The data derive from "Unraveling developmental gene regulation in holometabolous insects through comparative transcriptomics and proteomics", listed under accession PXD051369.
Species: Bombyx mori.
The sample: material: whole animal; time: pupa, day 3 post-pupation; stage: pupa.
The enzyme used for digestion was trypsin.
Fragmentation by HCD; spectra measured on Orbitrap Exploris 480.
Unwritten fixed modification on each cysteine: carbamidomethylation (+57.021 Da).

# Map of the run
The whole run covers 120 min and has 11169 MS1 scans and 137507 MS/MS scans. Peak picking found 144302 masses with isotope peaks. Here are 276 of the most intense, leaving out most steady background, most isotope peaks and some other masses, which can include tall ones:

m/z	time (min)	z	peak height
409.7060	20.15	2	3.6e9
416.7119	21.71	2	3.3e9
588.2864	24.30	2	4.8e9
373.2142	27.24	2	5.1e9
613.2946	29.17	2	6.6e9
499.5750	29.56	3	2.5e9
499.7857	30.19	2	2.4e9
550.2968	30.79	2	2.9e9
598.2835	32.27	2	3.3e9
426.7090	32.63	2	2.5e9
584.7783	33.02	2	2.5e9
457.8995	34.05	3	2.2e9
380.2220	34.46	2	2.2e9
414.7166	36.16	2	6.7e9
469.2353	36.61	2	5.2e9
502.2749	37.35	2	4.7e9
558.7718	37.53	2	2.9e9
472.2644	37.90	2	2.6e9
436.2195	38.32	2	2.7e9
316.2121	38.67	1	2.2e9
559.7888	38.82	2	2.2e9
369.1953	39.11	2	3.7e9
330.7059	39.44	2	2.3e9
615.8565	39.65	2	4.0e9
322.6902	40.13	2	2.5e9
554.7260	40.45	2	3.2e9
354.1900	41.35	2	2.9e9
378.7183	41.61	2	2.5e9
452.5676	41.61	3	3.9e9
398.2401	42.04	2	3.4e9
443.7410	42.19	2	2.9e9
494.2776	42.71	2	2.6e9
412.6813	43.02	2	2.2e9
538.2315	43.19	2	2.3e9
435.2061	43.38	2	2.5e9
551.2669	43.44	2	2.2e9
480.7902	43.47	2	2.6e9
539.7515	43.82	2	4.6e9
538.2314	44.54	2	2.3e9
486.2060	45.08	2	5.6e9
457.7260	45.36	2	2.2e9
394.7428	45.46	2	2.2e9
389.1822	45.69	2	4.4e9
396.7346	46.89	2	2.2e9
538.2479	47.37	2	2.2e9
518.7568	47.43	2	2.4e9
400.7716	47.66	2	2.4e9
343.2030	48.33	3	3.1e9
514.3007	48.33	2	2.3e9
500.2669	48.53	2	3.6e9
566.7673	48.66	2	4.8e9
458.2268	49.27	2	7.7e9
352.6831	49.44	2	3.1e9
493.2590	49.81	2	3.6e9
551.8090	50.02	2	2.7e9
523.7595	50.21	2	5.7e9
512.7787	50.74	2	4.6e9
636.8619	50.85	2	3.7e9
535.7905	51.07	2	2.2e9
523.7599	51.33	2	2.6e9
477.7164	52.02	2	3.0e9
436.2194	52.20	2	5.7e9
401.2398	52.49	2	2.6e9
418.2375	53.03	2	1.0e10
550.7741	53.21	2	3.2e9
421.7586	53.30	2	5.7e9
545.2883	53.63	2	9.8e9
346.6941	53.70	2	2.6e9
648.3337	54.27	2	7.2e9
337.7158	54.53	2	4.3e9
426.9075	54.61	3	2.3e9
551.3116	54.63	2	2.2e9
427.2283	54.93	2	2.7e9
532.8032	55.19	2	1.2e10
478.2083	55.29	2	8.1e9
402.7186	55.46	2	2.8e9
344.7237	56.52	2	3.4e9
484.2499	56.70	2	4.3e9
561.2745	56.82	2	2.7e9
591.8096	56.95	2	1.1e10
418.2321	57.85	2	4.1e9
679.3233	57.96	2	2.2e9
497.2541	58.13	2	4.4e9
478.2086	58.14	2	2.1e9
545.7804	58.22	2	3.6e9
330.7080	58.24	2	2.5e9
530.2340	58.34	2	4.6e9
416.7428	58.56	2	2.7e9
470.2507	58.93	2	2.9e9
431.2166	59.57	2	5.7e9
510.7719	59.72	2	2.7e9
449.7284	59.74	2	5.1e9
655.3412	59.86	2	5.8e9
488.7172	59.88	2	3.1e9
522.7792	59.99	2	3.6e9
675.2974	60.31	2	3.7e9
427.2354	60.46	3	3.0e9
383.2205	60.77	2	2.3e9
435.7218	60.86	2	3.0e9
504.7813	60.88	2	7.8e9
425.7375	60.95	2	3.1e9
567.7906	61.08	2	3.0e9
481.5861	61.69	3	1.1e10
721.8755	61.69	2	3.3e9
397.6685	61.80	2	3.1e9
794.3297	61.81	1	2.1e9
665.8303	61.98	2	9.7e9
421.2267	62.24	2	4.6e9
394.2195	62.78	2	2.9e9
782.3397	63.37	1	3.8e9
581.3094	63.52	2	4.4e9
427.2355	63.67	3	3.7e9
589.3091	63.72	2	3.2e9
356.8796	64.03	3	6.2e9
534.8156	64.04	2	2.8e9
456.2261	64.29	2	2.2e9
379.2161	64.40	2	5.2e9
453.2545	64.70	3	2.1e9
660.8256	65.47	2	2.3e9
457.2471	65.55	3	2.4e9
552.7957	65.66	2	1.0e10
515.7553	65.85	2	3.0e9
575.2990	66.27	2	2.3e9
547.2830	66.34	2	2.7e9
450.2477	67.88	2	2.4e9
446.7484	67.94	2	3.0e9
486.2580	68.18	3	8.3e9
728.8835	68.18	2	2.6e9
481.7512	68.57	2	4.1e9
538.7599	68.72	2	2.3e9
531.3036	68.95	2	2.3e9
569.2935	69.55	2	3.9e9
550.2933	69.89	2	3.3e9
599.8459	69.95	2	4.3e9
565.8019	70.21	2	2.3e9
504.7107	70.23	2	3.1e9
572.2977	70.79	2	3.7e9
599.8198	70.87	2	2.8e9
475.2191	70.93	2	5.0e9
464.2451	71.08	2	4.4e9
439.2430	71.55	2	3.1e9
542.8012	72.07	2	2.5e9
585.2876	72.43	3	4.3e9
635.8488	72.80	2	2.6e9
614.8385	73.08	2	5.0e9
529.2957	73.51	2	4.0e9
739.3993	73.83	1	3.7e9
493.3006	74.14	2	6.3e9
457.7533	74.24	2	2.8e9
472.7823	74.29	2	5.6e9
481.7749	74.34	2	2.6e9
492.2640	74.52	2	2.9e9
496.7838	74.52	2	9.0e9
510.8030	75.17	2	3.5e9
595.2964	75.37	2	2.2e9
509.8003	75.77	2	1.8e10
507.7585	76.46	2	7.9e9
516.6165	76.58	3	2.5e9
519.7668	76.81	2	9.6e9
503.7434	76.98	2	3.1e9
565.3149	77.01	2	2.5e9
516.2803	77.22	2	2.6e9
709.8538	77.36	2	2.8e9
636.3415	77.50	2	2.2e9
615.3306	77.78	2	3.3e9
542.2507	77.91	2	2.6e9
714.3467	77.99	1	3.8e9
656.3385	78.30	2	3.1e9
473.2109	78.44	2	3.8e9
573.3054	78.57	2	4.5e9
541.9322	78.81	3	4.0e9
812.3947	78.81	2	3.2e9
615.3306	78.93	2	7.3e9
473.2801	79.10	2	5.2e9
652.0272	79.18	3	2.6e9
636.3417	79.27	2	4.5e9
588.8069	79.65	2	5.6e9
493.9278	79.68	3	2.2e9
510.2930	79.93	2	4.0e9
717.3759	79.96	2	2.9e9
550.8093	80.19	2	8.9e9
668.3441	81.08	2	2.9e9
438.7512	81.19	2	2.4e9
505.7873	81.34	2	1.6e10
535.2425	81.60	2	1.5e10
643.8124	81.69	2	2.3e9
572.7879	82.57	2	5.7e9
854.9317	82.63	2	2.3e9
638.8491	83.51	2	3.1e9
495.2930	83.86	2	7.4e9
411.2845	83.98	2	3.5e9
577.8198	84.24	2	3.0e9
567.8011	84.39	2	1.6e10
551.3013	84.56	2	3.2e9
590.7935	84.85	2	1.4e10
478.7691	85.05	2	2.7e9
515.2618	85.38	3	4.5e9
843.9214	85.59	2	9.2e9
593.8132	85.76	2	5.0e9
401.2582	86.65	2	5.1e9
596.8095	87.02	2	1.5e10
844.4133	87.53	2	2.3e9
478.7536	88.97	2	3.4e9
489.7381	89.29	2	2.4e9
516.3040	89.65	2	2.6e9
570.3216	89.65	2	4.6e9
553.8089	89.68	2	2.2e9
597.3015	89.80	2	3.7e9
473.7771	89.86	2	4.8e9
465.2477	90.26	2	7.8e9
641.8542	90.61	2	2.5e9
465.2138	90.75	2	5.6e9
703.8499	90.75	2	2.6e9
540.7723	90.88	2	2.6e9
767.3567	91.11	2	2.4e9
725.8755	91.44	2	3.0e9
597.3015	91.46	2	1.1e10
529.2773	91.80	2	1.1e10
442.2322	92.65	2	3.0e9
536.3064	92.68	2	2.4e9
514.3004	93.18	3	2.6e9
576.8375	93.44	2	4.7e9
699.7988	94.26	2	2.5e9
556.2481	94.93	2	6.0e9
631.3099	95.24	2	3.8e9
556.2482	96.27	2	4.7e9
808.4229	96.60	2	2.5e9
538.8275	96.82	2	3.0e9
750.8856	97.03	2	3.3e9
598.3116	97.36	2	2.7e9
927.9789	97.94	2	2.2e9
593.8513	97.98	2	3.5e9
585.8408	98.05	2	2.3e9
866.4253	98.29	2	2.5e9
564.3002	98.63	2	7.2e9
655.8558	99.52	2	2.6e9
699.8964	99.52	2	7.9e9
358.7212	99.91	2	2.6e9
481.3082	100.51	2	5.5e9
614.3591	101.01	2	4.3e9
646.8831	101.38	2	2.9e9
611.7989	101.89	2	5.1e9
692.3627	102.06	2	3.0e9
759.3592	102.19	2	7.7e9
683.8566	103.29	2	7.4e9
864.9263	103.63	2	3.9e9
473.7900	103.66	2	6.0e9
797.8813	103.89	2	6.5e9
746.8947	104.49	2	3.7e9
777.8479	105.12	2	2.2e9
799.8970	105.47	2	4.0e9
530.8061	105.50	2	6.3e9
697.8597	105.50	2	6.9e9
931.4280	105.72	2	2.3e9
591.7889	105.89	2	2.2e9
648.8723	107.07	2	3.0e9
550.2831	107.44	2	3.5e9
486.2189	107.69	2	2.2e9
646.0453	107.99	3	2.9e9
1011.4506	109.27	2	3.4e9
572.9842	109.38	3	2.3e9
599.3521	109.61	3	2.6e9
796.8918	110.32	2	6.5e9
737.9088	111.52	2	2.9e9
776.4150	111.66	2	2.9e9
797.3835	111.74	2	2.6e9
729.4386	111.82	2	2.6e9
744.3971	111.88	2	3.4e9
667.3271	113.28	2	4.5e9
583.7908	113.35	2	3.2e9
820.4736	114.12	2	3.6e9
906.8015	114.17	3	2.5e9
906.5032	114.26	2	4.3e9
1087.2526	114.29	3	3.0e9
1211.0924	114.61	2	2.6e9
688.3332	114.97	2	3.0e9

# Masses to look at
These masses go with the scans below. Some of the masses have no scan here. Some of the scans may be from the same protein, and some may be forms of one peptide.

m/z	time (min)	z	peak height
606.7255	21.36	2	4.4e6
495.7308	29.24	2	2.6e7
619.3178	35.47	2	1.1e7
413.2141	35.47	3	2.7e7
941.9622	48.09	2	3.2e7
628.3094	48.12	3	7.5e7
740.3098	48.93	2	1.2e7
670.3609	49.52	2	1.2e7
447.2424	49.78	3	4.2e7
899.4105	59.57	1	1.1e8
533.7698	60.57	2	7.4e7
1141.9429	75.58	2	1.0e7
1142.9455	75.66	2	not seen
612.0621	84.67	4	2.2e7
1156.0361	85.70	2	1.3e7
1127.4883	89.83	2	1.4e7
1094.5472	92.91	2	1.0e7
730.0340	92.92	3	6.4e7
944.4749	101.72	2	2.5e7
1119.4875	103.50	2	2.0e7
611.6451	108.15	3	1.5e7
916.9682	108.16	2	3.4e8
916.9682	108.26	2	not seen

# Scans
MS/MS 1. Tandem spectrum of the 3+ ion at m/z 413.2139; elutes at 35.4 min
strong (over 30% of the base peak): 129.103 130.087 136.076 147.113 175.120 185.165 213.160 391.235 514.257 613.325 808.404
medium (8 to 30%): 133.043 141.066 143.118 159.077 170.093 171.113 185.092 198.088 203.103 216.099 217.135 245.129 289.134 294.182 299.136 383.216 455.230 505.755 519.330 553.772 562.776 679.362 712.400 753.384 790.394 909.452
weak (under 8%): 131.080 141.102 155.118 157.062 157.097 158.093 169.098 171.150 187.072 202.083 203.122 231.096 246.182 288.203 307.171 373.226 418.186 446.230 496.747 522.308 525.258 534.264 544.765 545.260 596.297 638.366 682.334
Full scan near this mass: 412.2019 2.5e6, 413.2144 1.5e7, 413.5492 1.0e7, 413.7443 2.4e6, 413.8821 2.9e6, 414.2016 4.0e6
Fragment assignments: {"y1": 147.113, "y2": 294.182, "y3": 391.235, "y4": 519.330, "y5": 679.362, "y6": 808.404, "y7": 909.452, "y7(2+)": 455.230, "y8(2+)": 505.755, "y9(2+)": 534.264, "y10(2+)": 562.776, "b2": 171.113, "y1-18": 129.103, "y1-17": 130.087, "y3-18": 373.226, "y6-18": 790.394, "y8-18(2+)": 496.747, "y9-18(2+)": 525.258, "y10-18(2+)": 553.772, "a2": 143.118, "GGT-18 internal": 198.088, "GGT internal": 216.099, "immonium C(cam)": 133.043}
Assignment: LGGTTECKPFK, probability 99%
Source protein: Hemocytin (P98092)

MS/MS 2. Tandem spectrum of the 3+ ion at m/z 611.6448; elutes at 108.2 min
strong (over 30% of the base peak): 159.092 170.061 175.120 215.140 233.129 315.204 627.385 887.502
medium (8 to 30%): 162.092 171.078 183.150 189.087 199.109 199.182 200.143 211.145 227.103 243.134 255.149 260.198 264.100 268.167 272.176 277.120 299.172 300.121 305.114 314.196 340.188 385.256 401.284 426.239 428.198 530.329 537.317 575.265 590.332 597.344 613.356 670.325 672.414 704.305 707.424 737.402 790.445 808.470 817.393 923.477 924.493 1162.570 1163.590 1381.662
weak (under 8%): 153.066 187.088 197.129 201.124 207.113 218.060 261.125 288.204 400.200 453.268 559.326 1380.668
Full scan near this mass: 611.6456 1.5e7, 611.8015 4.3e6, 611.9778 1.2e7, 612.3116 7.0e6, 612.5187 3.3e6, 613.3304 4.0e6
Fragment assignments: {"y1": 175.120, "y2": 288.204, "y3": 401.284, "y4": 530.329, "y5": 627.385, "y5(2+)": 314.196, "y6": 790.445, "y7": 887.502, "y11": 1380.668, "b2": 243.134, "b3": 340.188, "b4": 453.268, "b6": 670.325, "b7": 817.393, "a2": 215.140, "PIG internal": 268.167, "PIGC internal": 428.198, "PIGCF internal": 575.265, "PIGCFE internal": 704.305, "y11 13C": 1381.662}
Assignment: IEPIGCFEPYPEILR, probability 99%
Source protein: Hemocytin (P98092)

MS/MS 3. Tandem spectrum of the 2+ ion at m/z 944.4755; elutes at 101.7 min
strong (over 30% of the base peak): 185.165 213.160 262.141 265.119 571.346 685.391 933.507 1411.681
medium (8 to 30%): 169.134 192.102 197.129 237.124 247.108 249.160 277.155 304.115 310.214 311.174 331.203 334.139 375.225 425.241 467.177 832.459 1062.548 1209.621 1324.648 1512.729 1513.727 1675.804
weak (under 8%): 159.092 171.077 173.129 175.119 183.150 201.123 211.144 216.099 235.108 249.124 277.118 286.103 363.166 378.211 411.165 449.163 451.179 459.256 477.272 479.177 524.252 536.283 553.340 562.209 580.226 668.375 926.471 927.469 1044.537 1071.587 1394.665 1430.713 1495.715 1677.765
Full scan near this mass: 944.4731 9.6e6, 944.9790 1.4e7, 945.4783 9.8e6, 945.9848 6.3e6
Fragment assignments: {"y2": 262.141, "y3": 375.225, "y5": 571.346, "y6": 685.391, "y7": 832.459, "y8": 933.507, "y9": 1062.548, "y10": 1209.621, "y11": 1324.648, "y12": 1411.681, "y13": 1512.729, "y14": 1675.804, "b2": 213.160, "b4": 477.272, "b13": 1513.727, "y5-18": 553.340, "y9-18": 1044.537, "b13-18": 1495.715, "a2": 185.165, "PV-28 internal": 169.134, "PV internal": 197.129, "YT-28 internal": 237.124, "YT-18 internal": 247.108, "TF internal": 249.124, "LY-28 internal": 249.160, "YT internal": 265.119, "FE internal": 277.118, "LY internal": 277.155, "TSD-18 internal": 286.103, "TSD internal": 304.115, "PVI internal": 310.214, "NPV internal": 311.174, "TFN internal": 363.166, "PVID internal": 425.241, "YTSD internal": 467.177, "SDFE internal": 479.177}
Assignment: VLYTSDFETFNPVIDK, probability 99%
Source protein: Hemocytin (P98092)

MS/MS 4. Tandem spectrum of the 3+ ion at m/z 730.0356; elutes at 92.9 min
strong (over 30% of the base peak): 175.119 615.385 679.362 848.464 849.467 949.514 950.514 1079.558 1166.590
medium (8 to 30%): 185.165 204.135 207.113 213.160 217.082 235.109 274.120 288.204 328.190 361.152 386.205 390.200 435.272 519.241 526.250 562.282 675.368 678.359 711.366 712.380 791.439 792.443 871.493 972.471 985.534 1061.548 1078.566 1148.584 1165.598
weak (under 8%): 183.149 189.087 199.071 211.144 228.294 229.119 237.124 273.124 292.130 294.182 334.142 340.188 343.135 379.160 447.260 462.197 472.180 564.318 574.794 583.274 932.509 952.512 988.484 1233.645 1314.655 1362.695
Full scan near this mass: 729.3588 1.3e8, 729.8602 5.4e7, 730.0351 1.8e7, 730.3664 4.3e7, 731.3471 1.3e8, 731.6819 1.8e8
Against scan 3, the neutral mass is about 300.15 Da heavier. The peaks in common include scan 3's b2. Moved by the same mass: that scan's y2 to 562.282 (y5 here), y3 to 675.368 (y6 here), y5 to 871.493 (y8 here), y6 to 985.534 (y9 here), y8 to 1233.645 (y11 here).
Fragment assignments: {"y2": 204.135, "y4": 447.260, "y5": 562.282, "y6": 675.368, "y8": 871.493, "y9": 985.534, "y11": 1233.645, "y12": 1362.695, "y17(2+)": 988.484, "b2": 213.160, "a2": 185.165}
Assignment: VLYTSDFETFNPVIDKDGK, probability 90%
Source protein: Hemocytin (P98092)

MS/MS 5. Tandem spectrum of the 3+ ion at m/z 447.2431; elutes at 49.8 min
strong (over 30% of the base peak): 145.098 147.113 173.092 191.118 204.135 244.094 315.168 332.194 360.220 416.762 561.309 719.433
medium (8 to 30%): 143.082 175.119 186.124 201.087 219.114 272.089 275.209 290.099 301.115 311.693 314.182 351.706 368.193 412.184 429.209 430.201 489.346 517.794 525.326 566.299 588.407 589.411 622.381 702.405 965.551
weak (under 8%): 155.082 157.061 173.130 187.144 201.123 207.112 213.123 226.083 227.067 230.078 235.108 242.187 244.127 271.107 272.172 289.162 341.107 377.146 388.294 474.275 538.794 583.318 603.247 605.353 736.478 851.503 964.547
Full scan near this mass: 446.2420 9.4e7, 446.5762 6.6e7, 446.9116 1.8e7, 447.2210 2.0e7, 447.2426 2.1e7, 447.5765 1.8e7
Fragment assignments: {"y1": 175.119, "y2": 272.172, "y4": 525.326, "y5": 622.381, "y5(2+)": 311.693, "y6": 719.433, "y6(2+)": 360.220, "y7(2+)": 416.762, "y8(2+)": 474.275, "y9(2+)": 517.794, "y10(2+)": 561.309, "b2": 219.114, "y5-17": 605.353, "y6-17": 702.405, "y6-17(2+)": 351.706, "a2": 191.118, "SSD-18 internal": 272.089, "SSD internal": 290.099}
Assignment: AFSSDLPPPRPR, probability 99%
Source protein: Hemocytin (P98092)

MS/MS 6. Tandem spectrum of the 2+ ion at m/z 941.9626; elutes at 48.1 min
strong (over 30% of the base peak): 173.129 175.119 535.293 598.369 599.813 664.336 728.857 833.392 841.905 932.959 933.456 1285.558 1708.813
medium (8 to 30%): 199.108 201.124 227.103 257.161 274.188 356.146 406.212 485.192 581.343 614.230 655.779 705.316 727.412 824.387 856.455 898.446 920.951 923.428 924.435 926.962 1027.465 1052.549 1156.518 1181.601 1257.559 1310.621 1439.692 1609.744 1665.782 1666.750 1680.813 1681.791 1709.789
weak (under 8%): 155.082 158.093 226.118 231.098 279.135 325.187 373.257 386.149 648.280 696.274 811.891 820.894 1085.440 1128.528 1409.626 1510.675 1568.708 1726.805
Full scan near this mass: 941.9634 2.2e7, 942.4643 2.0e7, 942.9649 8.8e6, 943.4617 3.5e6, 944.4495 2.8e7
Fragment assignments: {"y1": 175.119, "y2": 274.188, "y3": 373.257, "y5": 598.369, "y6": 727.412, "y7": 856.455, "y9(2+)": 535.293, "y10(2+)": 599.813, "y11(2+)": 664.336, "y12(2+)": 728.857, "y14(2+)": 841.905, "y15(2+)": 898.446, "b2": 201.124, "b9": 1027.465, "b10": 1156.518, "b11": 1285.558, "b13": 1510.675, "b14": 1609.744, "b15": 1708.813, "y1-17": 158.093, "y2-17": 257.161, "y5-17": 581.343, "y9-17": 1052.549, "y10-17": 1181.601, "y12-17": 1439.692, "y14-17": 1665.782, "y14-17(2+)": 833.392, "a2": 173.129, "a10": 1128.528, "a11": 1257.559, "a15": 1680.813, "p-18(2+)": 932.959, "p-17(2+)": 933.456, "PE-28 internal": 199.108, "PQ internal": 226.118, "PE internal": 227.103, "PQV internal": 325.187, "PEE internal": 356.146, "PEEE internal": 485.192, "PEEEE internal": 614.230}
Assignment: SLPEEEEGREEPQVVR, probability 99%
Source protein: Hemocytin (P98092)

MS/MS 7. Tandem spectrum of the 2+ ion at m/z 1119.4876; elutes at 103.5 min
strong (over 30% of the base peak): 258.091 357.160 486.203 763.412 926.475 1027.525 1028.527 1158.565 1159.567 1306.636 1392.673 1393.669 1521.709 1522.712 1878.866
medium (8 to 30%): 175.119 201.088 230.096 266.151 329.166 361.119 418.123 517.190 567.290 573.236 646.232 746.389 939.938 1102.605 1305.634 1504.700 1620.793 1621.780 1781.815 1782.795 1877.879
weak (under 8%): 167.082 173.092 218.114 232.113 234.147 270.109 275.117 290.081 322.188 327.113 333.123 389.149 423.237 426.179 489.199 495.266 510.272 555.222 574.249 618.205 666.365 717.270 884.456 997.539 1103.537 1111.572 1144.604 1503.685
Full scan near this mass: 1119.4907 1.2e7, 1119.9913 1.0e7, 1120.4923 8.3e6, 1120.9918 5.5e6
Fragment assignments: {"y1": 175.119, "y2": 322.188, "y3": 423.237, "y4": 510.272, "y5": 567.290, "y6": 666.365, "y7": 763.412, "y8": 926.475, "y9": 1027.525, "y10": 1158.565, "y11": 1305.634, "y12": 1392.673, "y13": 1521.709, "y16": 1877.879, "b2": 201.088, "b3": 361.119, "b5": 618.205, "b6": 717.270, "y7-17": 746.389, "a2": 173.092, "a3": 333.123, "CP-28 internal": 230.096, "CP internal": 258.091, "EC internal": 290.081, "PCV internal": 357.160, "CVE internal": 389.149, "CPC internal": 418.123, "PCVE internal": 486.203, "CPCV internal": 517.190, "PCVES internal": 573.236, "y9 13C": 1028.527, "y10 13C": 1159.567}
Assignment: AECPCVESFMTYPVGSTFR, probability 99%
Source protein: Hemocytin (P98092)

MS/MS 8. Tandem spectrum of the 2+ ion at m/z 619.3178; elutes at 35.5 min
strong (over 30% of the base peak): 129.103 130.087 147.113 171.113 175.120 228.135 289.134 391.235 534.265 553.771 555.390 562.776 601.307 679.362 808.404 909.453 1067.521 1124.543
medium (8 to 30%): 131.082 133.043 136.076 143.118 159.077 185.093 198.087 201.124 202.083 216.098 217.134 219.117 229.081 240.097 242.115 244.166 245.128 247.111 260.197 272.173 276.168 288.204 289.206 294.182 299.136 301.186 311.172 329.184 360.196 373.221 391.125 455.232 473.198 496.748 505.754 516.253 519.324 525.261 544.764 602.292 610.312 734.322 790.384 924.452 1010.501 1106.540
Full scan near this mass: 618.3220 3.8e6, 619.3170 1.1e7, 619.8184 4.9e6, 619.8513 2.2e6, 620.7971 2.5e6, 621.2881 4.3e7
Same neutral mass as scan 1, at another charge and at about the same time. Shared peaks include that scan's y3, y5, y6, y7, y7(2+), y8(2+), y9(2+) and y10(2+).
Fragment assignments: {"y1": 147.113, "y2": 294.182, "y3": 391.235, "y5": 679.362, "y6": 808.404, "y7": 909.453, "y7(2+)": 455.232, "y8": 1010.501, "y8(2+)": 505.754, "y9": 1067.521, "y9(2+)": 534.265, "y10": 1124.543, "y10(2+)": 562.776, "b2": 171.113, "b3": 228.135, "b4": 329.184, "y1-18": 129.103, "y1-17": 130.087, "y8-18(2+)": 496.748, "y9-18(2+)": 525.261, "y10-18": 1106.540, "y10-18(2+)": 553.771, "b4-18": 311.172, "a2": 143.118, "a4": 301.186, "p-18(2+)": 610.312, "GT-28 internal": 131.082, "GT internal": 159.077, "GGT-18 internal": 198.087, "GGT internal": 216.098, "PF-28 internal": 217.134, "PF internal": 245.128, "CK internal": 289.134, "immonium C(cam)": 133.043}
Assignment: LGGTTECKPFK, probability 99%
Source protein: Hemocytin (P98092)

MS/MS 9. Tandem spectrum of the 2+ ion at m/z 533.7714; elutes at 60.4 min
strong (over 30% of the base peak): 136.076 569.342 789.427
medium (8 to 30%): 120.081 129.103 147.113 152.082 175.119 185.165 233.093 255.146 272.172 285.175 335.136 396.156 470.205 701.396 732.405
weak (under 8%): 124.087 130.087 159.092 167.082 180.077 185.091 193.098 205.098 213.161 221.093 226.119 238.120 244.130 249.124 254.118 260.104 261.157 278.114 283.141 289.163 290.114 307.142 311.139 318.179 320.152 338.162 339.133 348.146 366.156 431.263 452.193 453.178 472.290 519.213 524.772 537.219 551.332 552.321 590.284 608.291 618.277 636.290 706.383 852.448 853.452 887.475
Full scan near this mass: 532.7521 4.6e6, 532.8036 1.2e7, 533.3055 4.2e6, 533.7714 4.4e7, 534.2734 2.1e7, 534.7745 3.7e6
Fragment assignments: {"y1": 175.119, "y2": 272.172, "y4": 472.290, "y5": 569.342, "y5(2+)": 285.175, "y6": 732.405, "y7": 789.427, "b3": 278.114, "b4": 335.136, "y2-17": 255.146, "y5-18": 551.332, "y5-17": 552.321, "b3-18": 260.104, "a4": 307.142, "PS-18 internal": 167.082, "PS internal": 185.091, "GY-28 internal": 193.098, "GY internal": 221.093, "immonium Y": 136.076}
Assignment: GGYGYPSIPR, probability 99%
Source protein: Hemocytin (P98092)

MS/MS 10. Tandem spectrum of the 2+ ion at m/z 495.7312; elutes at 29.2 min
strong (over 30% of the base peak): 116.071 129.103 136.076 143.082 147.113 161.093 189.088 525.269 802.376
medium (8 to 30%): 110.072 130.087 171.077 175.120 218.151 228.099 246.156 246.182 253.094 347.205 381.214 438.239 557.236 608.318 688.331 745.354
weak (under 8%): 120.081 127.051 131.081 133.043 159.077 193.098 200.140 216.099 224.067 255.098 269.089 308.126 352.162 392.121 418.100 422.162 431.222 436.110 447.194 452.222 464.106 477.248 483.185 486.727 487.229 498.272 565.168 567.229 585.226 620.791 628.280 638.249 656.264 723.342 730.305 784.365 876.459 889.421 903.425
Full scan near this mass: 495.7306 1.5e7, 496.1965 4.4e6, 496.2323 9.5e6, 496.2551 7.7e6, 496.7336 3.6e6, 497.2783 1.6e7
Fragment assignments: {"y1": 147.113, "y2": 218.151, "y3": 381.214, "y4": 438.239, "y5": 525.269, "y6": 688.331, "y7": 745.354, "y8": 802.376, "y9": 903.425, "b2": 189.088, "y1-18": 129.103, "y1-17": 130.087, "y2-18": 200.140, "y8-18": 784.365, "b2-18": 171.077, "b3-18": 228.099, "a2": 161.093, "p-18(2+)": 486.727, "TG-28 internal": 131.081, "TG internal": 159.077, "TGG internal": 216.099, "GYS internal": 308.126, "immonium Y": 136.076, "p-18(2+) 13C": 487.229}
Assignment: STGGYSGYAK, probability 99%
Source protein: Hemocytin (P98092)

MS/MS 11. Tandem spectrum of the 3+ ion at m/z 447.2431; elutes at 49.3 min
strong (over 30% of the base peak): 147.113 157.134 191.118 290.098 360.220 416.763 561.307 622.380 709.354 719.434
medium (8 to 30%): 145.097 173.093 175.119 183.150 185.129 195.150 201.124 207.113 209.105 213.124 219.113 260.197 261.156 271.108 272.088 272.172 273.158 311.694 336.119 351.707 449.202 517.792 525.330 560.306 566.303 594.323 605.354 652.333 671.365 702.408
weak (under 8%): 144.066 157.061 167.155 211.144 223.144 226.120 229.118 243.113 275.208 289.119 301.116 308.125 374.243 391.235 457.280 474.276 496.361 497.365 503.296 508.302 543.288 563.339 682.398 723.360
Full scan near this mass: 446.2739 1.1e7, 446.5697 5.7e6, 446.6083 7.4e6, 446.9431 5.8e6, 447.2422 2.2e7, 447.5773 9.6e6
The same precursor as scan 5 and at about the same time. Shared peaks include scan 5's y5, y5(2+), y6, y6(2+), y7(2+), y8(2+), y9(2+) and y10(2+).
Fragment assignments: {"y1": 175.119, "y2": 272.172, "y4": 525.330, "y5": 622.380, "y5(2+)": 311.694, "y6": 719.434, "y6(2+)": 360.220, "y7(2+)": 416.763, "y8(2+)": 474.276, "y9(2+)": 517.792, "y10(2+)": 561.307, "b2": 219.113, "y4-17": 508.302, "y5-17": 605.354, "y6-17": 702.408, "y6-17(2+)": 351.707, "a2": 191.118, "LP-28 internal": 183.150, "DL-28 internal": 201.124, "LP internal": 211.144, "DL internal": 229.118, "SSD-18 internal": 272.088, "SSD internal": 290.098}
Assignment: AFSSDLPPPRPR, probability 99%
Source protein: Hemocytin (P98092)

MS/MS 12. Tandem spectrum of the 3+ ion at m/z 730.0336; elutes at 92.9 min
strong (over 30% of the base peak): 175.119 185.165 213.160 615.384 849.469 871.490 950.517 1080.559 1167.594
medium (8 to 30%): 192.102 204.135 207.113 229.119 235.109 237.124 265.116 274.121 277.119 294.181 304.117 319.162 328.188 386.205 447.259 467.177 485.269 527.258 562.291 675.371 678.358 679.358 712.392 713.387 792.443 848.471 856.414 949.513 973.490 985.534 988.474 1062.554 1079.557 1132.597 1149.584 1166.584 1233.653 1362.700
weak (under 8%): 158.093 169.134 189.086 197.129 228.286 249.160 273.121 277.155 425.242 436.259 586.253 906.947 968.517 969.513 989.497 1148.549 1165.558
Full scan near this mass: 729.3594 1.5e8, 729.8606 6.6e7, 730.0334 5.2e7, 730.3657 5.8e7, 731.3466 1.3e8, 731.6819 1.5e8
Same precursor as scan 4 and at about the same time. Recurring here: that scan's y4, y5, y6, y8, y9, y11, y12 and y17(2+).
Fragment assignments: {"y2": 204.135, "y3": 319.162, "y4": 447.259, "y5": 562.291, "y6": 675.371, "y8": 871.490, "y9": 985.534, "y10": 1132.597, "y11": 1233.653, "y12": 1362.700, "y15(2+)": 856.414, "y16(2+)": 906.947, "y17(2+)": 988.474, "b2": 213.160, "y9-17": 968.517, "a2": 185.165, "TSD internal": 304.117, "VID internal": 328.188, "PVID internal": 425.242, "YTSD internal": 467.177, "y9-17 13C": 969.513}
Assignment: VLYTSDFETFNPVIDKDGK, probability 99%
Source protein: Hemocytin (P98092)

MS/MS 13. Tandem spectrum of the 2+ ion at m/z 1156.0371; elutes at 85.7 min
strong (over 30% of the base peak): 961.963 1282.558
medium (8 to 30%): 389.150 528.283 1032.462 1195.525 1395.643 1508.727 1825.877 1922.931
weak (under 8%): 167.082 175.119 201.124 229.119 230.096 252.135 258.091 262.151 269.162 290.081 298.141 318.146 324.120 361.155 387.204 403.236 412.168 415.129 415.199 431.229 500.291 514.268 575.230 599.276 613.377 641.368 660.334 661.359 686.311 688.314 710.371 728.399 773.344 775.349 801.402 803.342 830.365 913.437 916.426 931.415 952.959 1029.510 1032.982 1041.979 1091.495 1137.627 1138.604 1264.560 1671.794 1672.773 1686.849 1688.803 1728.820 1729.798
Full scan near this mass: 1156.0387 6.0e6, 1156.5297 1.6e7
Fragment assignments: {"y1": 175.119, "y2": 262.151, "y5": 599.276, "y6": 686.311, "y7": 773.344, "y8": 830.365, "y9": 931.415, "y10": 1032.462, "y11": 1195.525, "y12": 1282.558, "y13": 1395.643, "y14": 1508.727, "y15": 1671.794, "y16": 1728.820, "y17": 1825.877, "y17(2+)": 913.437, "y18": 1922.931, "y18(2+)": 961.963, "y19(2+)": 1041.979, "b2": 229.119, "b3": 389.150, "b7": 803.342, "b8": 916.426, "b9": 1029.510, "y18-18(2+)": 952.959, "y19-18(2+)": 1032.982, "a2": 201.124, "a3": 361.155, "a7": 775.349, "CP-28 internal": 230.096, "PPG internal": 252.135, "CP internal": 258.091, "EC internal": 290.081, "PGY internal": 318.146, "CPPG internal": 412.168, "PPGY internal": 415.199, "PGYI internal": 431.229, "PPGYI internal": 528.283, "PPGYII internal": 641.368}
Assignment: VECPPGYIISYTTGSSSSYSR, probability 99%
Source protein: Hemocytin (P98092)

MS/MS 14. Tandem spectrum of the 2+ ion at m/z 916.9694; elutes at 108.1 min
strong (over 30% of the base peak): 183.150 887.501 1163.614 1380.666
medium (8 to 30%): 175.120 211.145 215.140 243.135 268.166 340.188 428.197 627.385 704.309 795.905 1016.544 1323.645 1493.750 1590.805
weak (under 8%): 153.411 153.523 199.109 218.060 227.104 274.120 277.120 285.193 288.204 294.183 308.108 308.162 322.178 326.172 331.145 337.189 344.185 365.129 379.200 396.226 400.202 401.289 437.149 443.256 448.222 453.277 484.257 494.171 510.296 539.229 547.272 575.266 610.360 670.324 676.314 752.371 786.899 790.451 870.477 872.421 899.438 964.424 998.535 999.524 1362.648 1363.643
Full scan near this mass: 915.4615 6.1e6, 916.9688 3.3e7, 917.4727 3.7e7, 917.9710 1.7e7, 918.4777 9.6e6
Same neutral mass as scan 2, in a different charge state and at about the same time. The peaks in common include that scan's b6, y1, y2, y3, y5, y6, y7 and y11.
Fragment assignments: {"y1": 175.120, "y2": 288.204, "y3": 401.289, "y5": 627.385, "y6": 790.451, "y7": 887.501, "y8": 1016.544, "y9": 1163.614, "y10": 1323.645, "y11": 1380.666, "y12": 1493.750, "y13": 1590.805, "y13(2+)": 795.905, "b2": 243.135, "b3": 340.188, "b4": 453.277, "b5": 510.296, "b6": 670.324, "y5-17": 610.360, "y7-17": 870.477, "y8-18": 998.535, "y8-17": 999.524, "y11-18": 1362.648, "y11-17": 1363.643, "y13-18(2+)": 786.899, "b3-18": 322.178, "a2": 215.140, "PI-28 internal": 183.150, "EP-28 internal": 199.109, "PI internal": 211.145, "GC internal": 218.060, "EP internal": 227.104, "PIG internal": 268.166, "FE internal": 277.120, "CF internal": 308.108, "IGC internal": 331.145, "GCF internal": 365.129, "PIGC internal": 428.197, "CFE internal": 437.149, "GCFE internal": 494.171, "PIGCF internal": 575.266, "PIGCFE internal": 704.309}
Assignment: IEPIGCFEPYPEILR, probability 99%
Source protein: Hemocytin (P98092)

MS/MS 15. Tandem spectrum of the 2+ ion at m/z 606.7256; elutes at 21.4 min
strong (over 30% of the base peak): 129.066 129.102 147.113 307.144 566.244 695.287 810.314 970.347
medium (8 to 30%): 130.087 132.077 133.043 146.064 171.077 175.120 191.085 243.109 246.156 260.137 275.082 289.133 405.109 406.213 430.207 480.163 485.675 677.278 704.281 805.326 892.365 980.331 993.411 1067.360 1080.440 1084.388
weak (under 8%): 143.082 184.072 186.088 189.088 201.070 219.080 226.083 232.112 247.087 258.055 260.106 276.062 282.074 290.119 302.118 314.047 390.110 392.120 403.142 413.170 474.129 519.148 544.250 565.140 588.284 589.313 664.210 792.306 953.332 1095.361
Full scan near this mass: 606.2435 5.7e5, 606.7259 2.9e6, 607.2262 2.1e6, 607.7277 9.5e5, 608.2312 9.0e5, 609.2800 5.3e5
Fragment assignments: {"y1": 147.113, "y2": 307.144, "y3": 406.213, "y4": 566.244, "y5": 695.287, "y6": 810.314, "y7": 970.347, "y7(2+)": 485.675, "y8": 1084.388, "b2": 129.066, "b3": 243.109, "b4": 403.142, "y1-18": 129.102, "y1-17": 130.087, "y2-18": 289.133, "y2-17": 290.119, "y5-18": 677.278, "y6-18": 792.306, "y8-17": 1067.360, "b3-17": 226.083, "AN internal": 186.088, "CV-28 internal": 232.112, "NC-28 internal": 247.087, "CV internal": 260.106, "NC internal": 275.082, "NCD internal": 390.110, "CDE internal": 405.109, "CDEC internal": 565.140, "immonium C(cam)": 133.043}
Assignment: GANCDECVCK, probability 99%
Source protein: Hemocytin (P98092)

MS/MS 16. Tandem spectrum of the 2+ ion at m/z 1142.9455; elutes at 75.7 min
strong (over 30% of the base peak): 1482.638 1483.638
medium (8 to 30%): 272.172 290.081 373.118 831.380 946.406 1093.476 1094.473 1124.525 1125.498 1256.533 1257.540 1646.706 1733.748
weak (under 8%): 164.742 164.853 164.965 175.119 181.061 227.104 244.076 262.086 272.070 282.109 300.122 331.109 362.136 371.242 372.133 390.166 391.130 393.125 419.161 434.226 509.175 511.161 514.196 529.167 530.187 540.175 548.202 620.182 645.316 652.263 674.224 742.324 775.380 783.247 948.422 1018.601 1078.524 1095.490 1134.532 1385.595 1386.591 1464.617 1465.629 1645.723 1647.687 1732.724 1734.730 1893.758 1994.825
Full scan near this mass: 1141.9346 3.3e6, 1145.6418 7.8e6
Fragment assignments: {"y1": 175.119, "y2": 272.172, "y3": 371.242, "y5": 645.316, "y7": 831.380, "y8": 946.406, "y9": 1093.476, "y10": 1256.533, "y11": 1385.595, "y12": 1482.638, "y14": 1732.724, "b2": 290.081, "b3": 391.130, "y12-18": 1464.617, "b2-18": 272.070, "b3-18": 373.118, "b5-18": 620.182, "b6-18": 783.247, "a2": 262.086, "PE internal": 227.104, "YPE internal": 390.166, "PEYFD internal": 652.263, "y9 13C": 1094.473, "y10 13C": 1257.540, "y11 13C": 1386.591, "y12-18 13C": 1465.629, "y12 13C": 1483.638}
Assignment: ECTCSYPEYFDGENCVPR isolated at M+2, probability 99%
Source protein: Hemocytin (P98092)

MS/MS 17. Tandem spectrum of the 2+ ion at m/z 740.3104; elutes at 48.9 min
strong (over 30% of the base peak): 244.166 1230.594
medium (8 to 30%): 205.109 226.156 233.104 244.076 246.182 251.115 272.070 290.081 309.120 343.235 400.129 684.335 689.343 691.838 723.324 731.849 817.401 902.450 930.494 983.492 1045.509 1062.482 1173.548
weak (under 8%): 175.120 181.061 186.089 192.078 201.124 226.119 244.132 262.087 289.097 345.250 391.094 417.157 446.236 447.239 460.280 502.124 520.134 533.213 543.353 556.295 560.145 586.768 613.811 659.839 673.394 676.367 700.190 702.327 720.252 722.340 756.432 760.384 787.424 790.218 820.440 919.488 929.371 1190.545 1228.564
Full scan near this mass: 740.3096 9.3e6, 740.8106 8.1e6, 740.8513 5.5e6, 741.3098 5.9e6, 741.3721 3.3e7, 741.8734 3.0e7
Fragment assignments: {"y2": 244.166, "y3": 343.235, "y5": 543.353, "y7": 787.424, "y8": 902.450, "y9": 1062.482, "y10": 1190.545, "b2": 290.081, "y2-18": 226.156, "y10-18(2+)": 586.768, "b2-18": 272.070, "b3-18": 400.129, "b6-18": 790.218, "a2": 262.087, "CDD internal": 391.094, "CDDE internal": 520.134}
Assignment: ECQCDDESLVPK, probability 99%
Source protein: Hemocytin (P98092)

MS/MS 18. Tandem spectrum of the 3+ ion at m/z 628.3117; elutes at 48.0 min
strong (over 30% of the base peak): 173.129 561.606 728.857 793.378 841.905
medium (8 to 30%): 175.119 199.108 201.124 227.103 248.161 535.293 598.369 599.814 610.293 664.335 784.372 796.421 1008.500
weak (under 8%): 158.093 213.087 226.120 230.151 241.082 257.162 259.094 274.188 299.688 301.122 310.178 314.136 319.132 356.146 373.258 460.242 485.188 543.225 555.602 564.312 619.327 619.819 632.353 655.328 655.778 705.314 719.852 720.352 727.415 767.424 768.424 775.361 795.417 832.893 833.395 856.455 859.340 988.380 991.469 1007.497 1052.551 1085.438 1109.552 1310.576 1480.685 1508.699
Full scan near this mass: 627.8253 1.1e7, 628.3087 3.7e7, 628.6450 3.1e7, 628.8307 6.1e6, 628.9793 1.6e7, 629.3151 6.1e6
Same neutral mass as scan 6, in a different charge state and at about the same time. Shared peaks include scan 6's y5, y6, y7, y9(2+), y10(2+), y11(2+), y12(2+) and y14(2+).
Fragment assignments: {"y1": 175.119, "y2": 274.188, "y3": 373.258, "y5": 598.369, "y5(2+)": 299.688, "y6": 727.415, "y7": 856.455, "y9(2+)": 535.293, "y10(2+)": 599.814, "y11(2+)": 664.335, "y12(2+)": 728.857, "y13(2+)": 793.378, "y14(2+)": 841.905, "y14(3+)": 561.606, "b2": 201.124, "y1-17": 158.093, "y2-17": 257.162, "y9-17": 1052.551, "y11-18(2+)": 655.328, "y12-18(2+)": 719.852, "y13-18(2+)": 784.372, "y14-18(2+)": 832.893, "y14-17(2+)": 833.395, "a2": 173.129, "PE-28 internal": 199.108, "PQ internal": 226.120, "PE internal": 227.103, "EE-18 internal": 241.082, "EE internal": 259.094, "PEE internal": 356.146, "PEEE internal": 485.188, "y12-18(2+) 13C": 720.352}
Assignment: SLPEEEEGREEPQVVR, probability 99%
Source protein: Hemocytin (P98092)

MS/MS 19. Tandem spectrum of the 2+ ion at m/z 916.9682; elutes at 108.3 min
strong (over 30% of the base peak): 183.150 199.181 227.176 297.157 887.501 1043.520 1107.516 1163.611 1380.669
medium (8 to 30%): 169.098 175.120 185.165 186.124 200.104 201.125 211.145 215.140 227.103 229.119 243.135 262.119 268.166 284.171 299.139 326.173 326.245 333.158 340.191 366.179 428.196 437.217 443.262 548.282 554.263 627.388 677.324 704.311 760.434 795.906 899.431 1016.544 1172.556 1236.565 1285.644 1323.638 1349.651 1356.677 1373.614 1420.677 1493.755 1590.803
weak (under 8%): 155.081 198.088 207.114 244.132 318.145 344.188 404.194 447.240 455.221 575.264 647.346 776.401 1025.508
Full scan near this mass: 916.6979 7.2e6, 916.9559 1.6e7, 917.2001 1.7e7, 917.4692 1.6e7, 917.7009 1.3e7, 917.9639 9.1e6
The same precursor as scan 14 and at about the same time. The peaks in common include that scan's y7, y8, y9, y10, y11, y12, y13 and y13(2+).
Fragment assignments: {"y1": 175.120, "y5": 627.388, "y7": 887.501, "y8": 1016.544, "y9": 1163.611, "y10": 1323.638, "y11": 1380.669, "y12": 1493.755, "y13": 1590.803, "y13(2+)": 795.906, "b2": 243.135, "b3": 340.191, "a2": 215.140, "PIG internal": 268.166, "PIGC internal": 428.196, "PIGCF internal": 575.264, "PIGCFE internal": 704.311}
Assignment: IEPIGCFEPYPEILR, probability 99%
Source protein: Hemocytin (P98092)
Probably mixed in: ILVESFAPAQSAYYTAAFNAQALEPSM(ox)VETYHK/4 at m/z 916.70, with b2 227.176, y2 284.171, b3 326.245, y3 447.240, y4 548.282, y5 677.324, y6 776.401, y9 1107.516, y10 1236.565, y11 1349.651, y12 1420.677

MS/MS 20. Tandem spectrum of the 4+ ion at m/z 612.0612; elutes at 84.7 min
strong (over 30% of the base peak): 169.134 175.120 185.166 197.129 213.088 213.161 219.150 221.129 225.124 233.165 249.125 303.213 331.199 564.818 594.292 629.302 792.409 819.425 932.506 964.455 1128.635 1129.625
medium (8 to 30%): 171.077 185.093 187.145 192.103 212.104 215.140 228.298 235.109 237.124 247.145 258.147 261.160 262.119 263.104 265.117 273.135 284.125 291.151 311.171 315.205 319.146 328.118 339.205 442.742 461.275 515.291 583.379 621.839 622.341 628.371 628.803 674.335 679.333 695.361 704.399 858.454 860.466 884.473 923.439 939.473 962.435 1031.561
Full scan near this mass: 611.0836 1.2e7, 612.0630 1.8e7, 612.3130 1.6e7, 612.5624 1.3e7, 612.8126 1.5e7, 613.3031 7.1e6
Compared with scan 4, this peptide measures about 257.13 Da heavier. Shared peaks include scan 4's b2. Shifted by that mass: that scan's y2 to 461.275 (y4 here), y4 to 704.399 (y6 here), y5 to 819.425 (y7 here), y6 to 932.506 (y8 here), y8 to 1128.635 (y10 here).
Fragment assignments: {"y4": 461.275, "y6": 704.399, "y7": 819.425, "y8": 932.506, "y9": 1031.561, "y10": 1128.635, "y10(2+)": 564.818, "y11(2+)": 621.839, "y12(2+)": 695.361, "b2": 213.161, "b6": 679.333, "y2-18": 258.147, "a2": 185.166, "NPV internal": 311.171, "y11(2+) 13C": 622.341}
Assignment: VLYTSDFETFNPVIDKDGKEK, probability 99%
Source protein: Hemocytin (P98092)

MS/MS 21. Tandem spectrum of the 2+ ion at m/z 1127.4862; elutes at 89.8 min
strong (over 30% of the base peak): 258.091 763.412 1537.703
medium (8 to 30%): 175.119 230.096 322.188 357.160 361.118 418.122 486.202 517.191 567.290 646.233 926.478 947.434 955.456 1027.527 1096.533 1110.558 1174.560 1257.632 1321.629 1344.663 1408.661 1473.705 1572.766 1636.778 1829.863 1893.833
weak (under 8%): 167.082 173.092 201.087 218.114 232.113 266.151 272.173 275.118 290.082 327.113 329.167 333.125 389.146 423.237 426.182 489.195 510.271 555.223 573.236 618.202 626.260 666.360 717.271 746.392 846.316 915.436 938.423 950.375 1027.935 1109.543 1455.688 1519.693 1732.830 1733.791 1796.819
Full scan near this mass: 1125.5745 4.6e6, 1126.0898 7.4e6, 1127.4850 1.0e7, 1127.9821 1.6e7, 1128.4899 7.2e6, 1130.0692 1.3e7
Compared with scan 7, this peptide measures about 16.00 Da heavier. Shared peaks include scan 7's y2, y3, y4, y5, y6, y7, y8 and y9. Moved by the same mass: scan 7's y10 to 1174.560, y11 to 1321.629, y12 to 1408.661, y13 to 1537.703.
Fragment assignments: {"y1": 175.119, "y2": 322.188, "y3": 423.237, "y4": 510.271, "y5": 567.290, "y6": 666.360, "y7": 763.412, "y8": 926.478, "y9": 1027.527, "y10": 1174.560, "y11": 1321.629, "y12": 1408.661, "y13": 1537.703, "y14": 1636.778, "y15": 1796.819, "y16(2+)": 947.434, "b2": 201.087, "b3": 361.118, "b5": 618.202, "b6": 717.271, "b7": 846.316, "y7-17": 746.392, "y10-64": 1110.558, "y11-64": 1257.632, "y12-64": 1344.663, "y13-64": 1473.705, "y13-18": 1519.693, "y14-64": 1572.766, "y16-64": 1829.863, "y16-64(2+)": 915.436, "y16-18(2+)": 938.423, "a2": 173.092, "a3": 333.125, "CP-28 internal": 230.096, "CP internal": 258.091, "EC internal": 290.082, "PCV internal": 357.160, "CPC internal": 418.122, "PCVE internal": 486.202, "CPCV internal": 517.191, "PCVES internal": 573.236}
Assignment: AECPCVESFM(ox)TYPVGSTFR, probability 99%
Source protein: Hemocytin (P98092)

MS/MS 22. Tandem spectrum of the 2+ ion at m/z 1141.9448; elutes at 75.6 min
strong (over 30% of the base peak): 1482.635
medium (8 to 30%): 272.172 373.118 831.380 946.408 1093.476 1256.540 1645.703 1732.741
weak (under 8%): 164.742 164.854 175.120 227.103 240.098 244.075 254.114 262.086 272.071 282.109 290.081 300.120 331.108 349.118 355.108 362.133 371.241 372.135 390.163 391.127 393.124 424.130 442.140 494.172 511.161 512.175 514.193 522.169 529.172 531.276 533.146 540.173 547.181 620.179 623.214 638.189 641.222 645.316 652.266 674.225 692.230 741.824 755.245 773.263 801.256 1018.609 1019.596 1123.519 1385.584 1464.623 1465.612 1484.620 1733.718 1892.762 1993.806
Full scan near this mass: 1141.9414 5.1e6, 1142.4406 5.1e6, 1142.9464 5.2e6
Fragment assignments: {"y1": 175.120, "y2": 272.172, "y3": 371.241, "y4": 531.276, "y5": 645.316, "y7": 831.380, "y8": 946.408, "y9": 1093.476, "y10": 1256.540, "y11": 1385.584, "y12": 1482.635, "y12(2+)": 741.824, "y13": 1645.703, "y14": 1732.741, "y15": 1892.762, "y16": 1993.806, "b2": 290.081, "b3": 391.127, "b5": 638.189, "b6": 801.256, "y12-18": 1464.623, "y12-17": 1465.612, "b2-18": 272.071, "b3-18": 373.118, "b4-18": 533.146, "b5-18": 620.179, "a2": 262.086, "a6": 773.263, "PE internal": 227.103, "TCS-18 internal": 331.108, "TCS internal": 349.118, "PEYFD internal": 652.266}
Assignment: ECTCSYPEYFDGENCVPR, probability 99%
Source protein: Hemocytin (P98092)

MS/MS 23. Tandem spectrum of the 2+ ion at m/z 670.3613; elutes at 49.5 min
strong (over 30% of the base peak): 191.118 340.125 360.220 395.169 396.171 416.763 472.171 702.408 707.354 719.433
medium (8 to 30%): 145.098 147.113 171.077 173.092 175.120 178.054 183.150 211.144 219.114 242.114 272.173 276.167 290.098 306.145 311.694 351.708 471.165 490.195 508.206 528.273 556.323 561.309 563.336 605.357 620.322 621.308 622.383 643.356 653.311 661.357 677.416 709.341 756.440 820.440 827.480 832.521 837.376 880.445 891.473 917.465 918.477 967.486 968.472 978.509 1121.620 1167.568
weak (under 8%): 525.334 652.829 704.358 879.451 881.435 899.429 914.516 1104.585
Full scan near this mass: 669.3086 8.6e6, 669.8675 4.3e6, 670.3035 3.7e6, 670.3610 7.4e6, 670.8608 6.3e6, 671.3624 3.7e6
The same neutral mass as scan 5, at another charge and at about the same time. The peaks in common include that scan's b2, y1, y2, y5, y6, y6(2+), y7(2+) and y10(2+).
Fragment assignments: {"y1": 175.120, "y2": 272.173, "y5": 622.383, "y6": 719.433, "y6(2+)": 360.220, "y7": 832.521, "y7(2+)": 416.763, "y10": 1121.620, "y10(2+)": 561.309, "b2": 219.114, "b3": 306.145, "b5": 508.206, "y5-17": 605.357, "y6-17": 702.408, "y6-17(2+)": 351.708, "y10-17": 1104.585, "b5-18": 490.195, "a2": 191.118, "p-18(2+)": 661.357, "LP-28 internal": 183.150, "LP internal": 211.144, "SSD internal": 290.098}
Assignment: AFSSDLPPPRPR, probability 99%
Source protein: Hemocytin (P98092)
Probably mixed in: ATSTSALSGAGM(ox)LR/2 at m/z 669.84, with b2 173.092, y6 620.322, y7 707.354, y8 820.440, y9 891.473, y10 978.509

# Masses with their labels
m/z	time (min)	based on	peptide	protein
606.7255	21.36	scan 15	GANCDECVCK	Hemocytin (P98092)
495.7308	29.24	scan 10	STGGYSGYAK	Hemocytin (P98092)
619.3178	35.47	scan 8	LGGTTECKPFK	Hemocytin (P98092)
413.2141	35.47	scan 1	LGGTTECKPFK	Hemocytin (P98092)
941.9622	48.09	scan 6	SLPEEEEGREEPQVVR	Hemocytin (P98092)
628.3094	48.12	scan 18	SLPEEEEGREEPQVVR	Hemocytin (P98092)
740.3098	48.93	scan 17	ECQCDDESLVPK	Hemocytin (P98092)
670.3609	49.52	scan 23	AFSSDLPPPRPR	Hemocytin (P98092)
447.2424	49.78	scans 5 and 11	AFSSDLPPPRPR	Hemocytin (P98092)
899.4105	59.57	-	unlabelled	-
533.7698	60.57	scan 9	GGYGYPSIPR	Hemocytin (P98092)
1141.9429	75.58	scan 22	ECTCSYPEYFDGENCVPR	Hemocytin (P98092)
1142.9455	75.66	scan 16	ECTCSYPEYFDGENCVPR isolated at M+2	Hemocytin (P98092)
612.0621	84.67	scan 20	VLYTSDFETFNPVIDKDGKEK	Hemocytin (P98092)
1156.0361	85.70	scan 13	VECPPGYIISYTTGSSSSYSR	Hemocytin (P98092)
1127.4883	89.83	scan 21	AECPCVESFM(ox)TYPVGSTFR	Hemocytin (P98092)
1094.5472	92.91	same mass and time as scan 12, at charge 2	VLYTSDFETFNPVIDKDGK	Hemocytin (P98092)
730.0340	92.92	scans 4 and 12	VLYTSDFETFNPVIDKDGK	Hemocytin (P98092)
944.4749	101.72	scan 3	VLYTSDFETFNPVIDK	Hemocytin (P98092)
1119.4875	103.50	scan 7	AECPCVESFMTYPVGSTFR	Hemocytin (P98092)
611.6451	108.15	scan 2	IEPIGCFEPYPEILR	Hemocytin (P98092)
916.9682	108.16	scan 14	IEPIGCFEPYPEILR	Hemocytin (P98092)
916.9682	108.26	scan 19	IEPIGCFEPYPEILR	Hemocytin (P98092)

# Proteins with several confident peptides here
- Scans 1, 2, 3, 4, 5, 6, 7, 8, 9, 10, 11, 12, 13, 14, 15, 16, 17, 18, 19, 20, 21, 22 and 23: 14 peptides of Hemocytin (P98092). These scans cover residues 1189-1209, 1249-1279, 1303-1372, 1460-1492, 1503-1512 and 1528-1537 of its 3133 residues.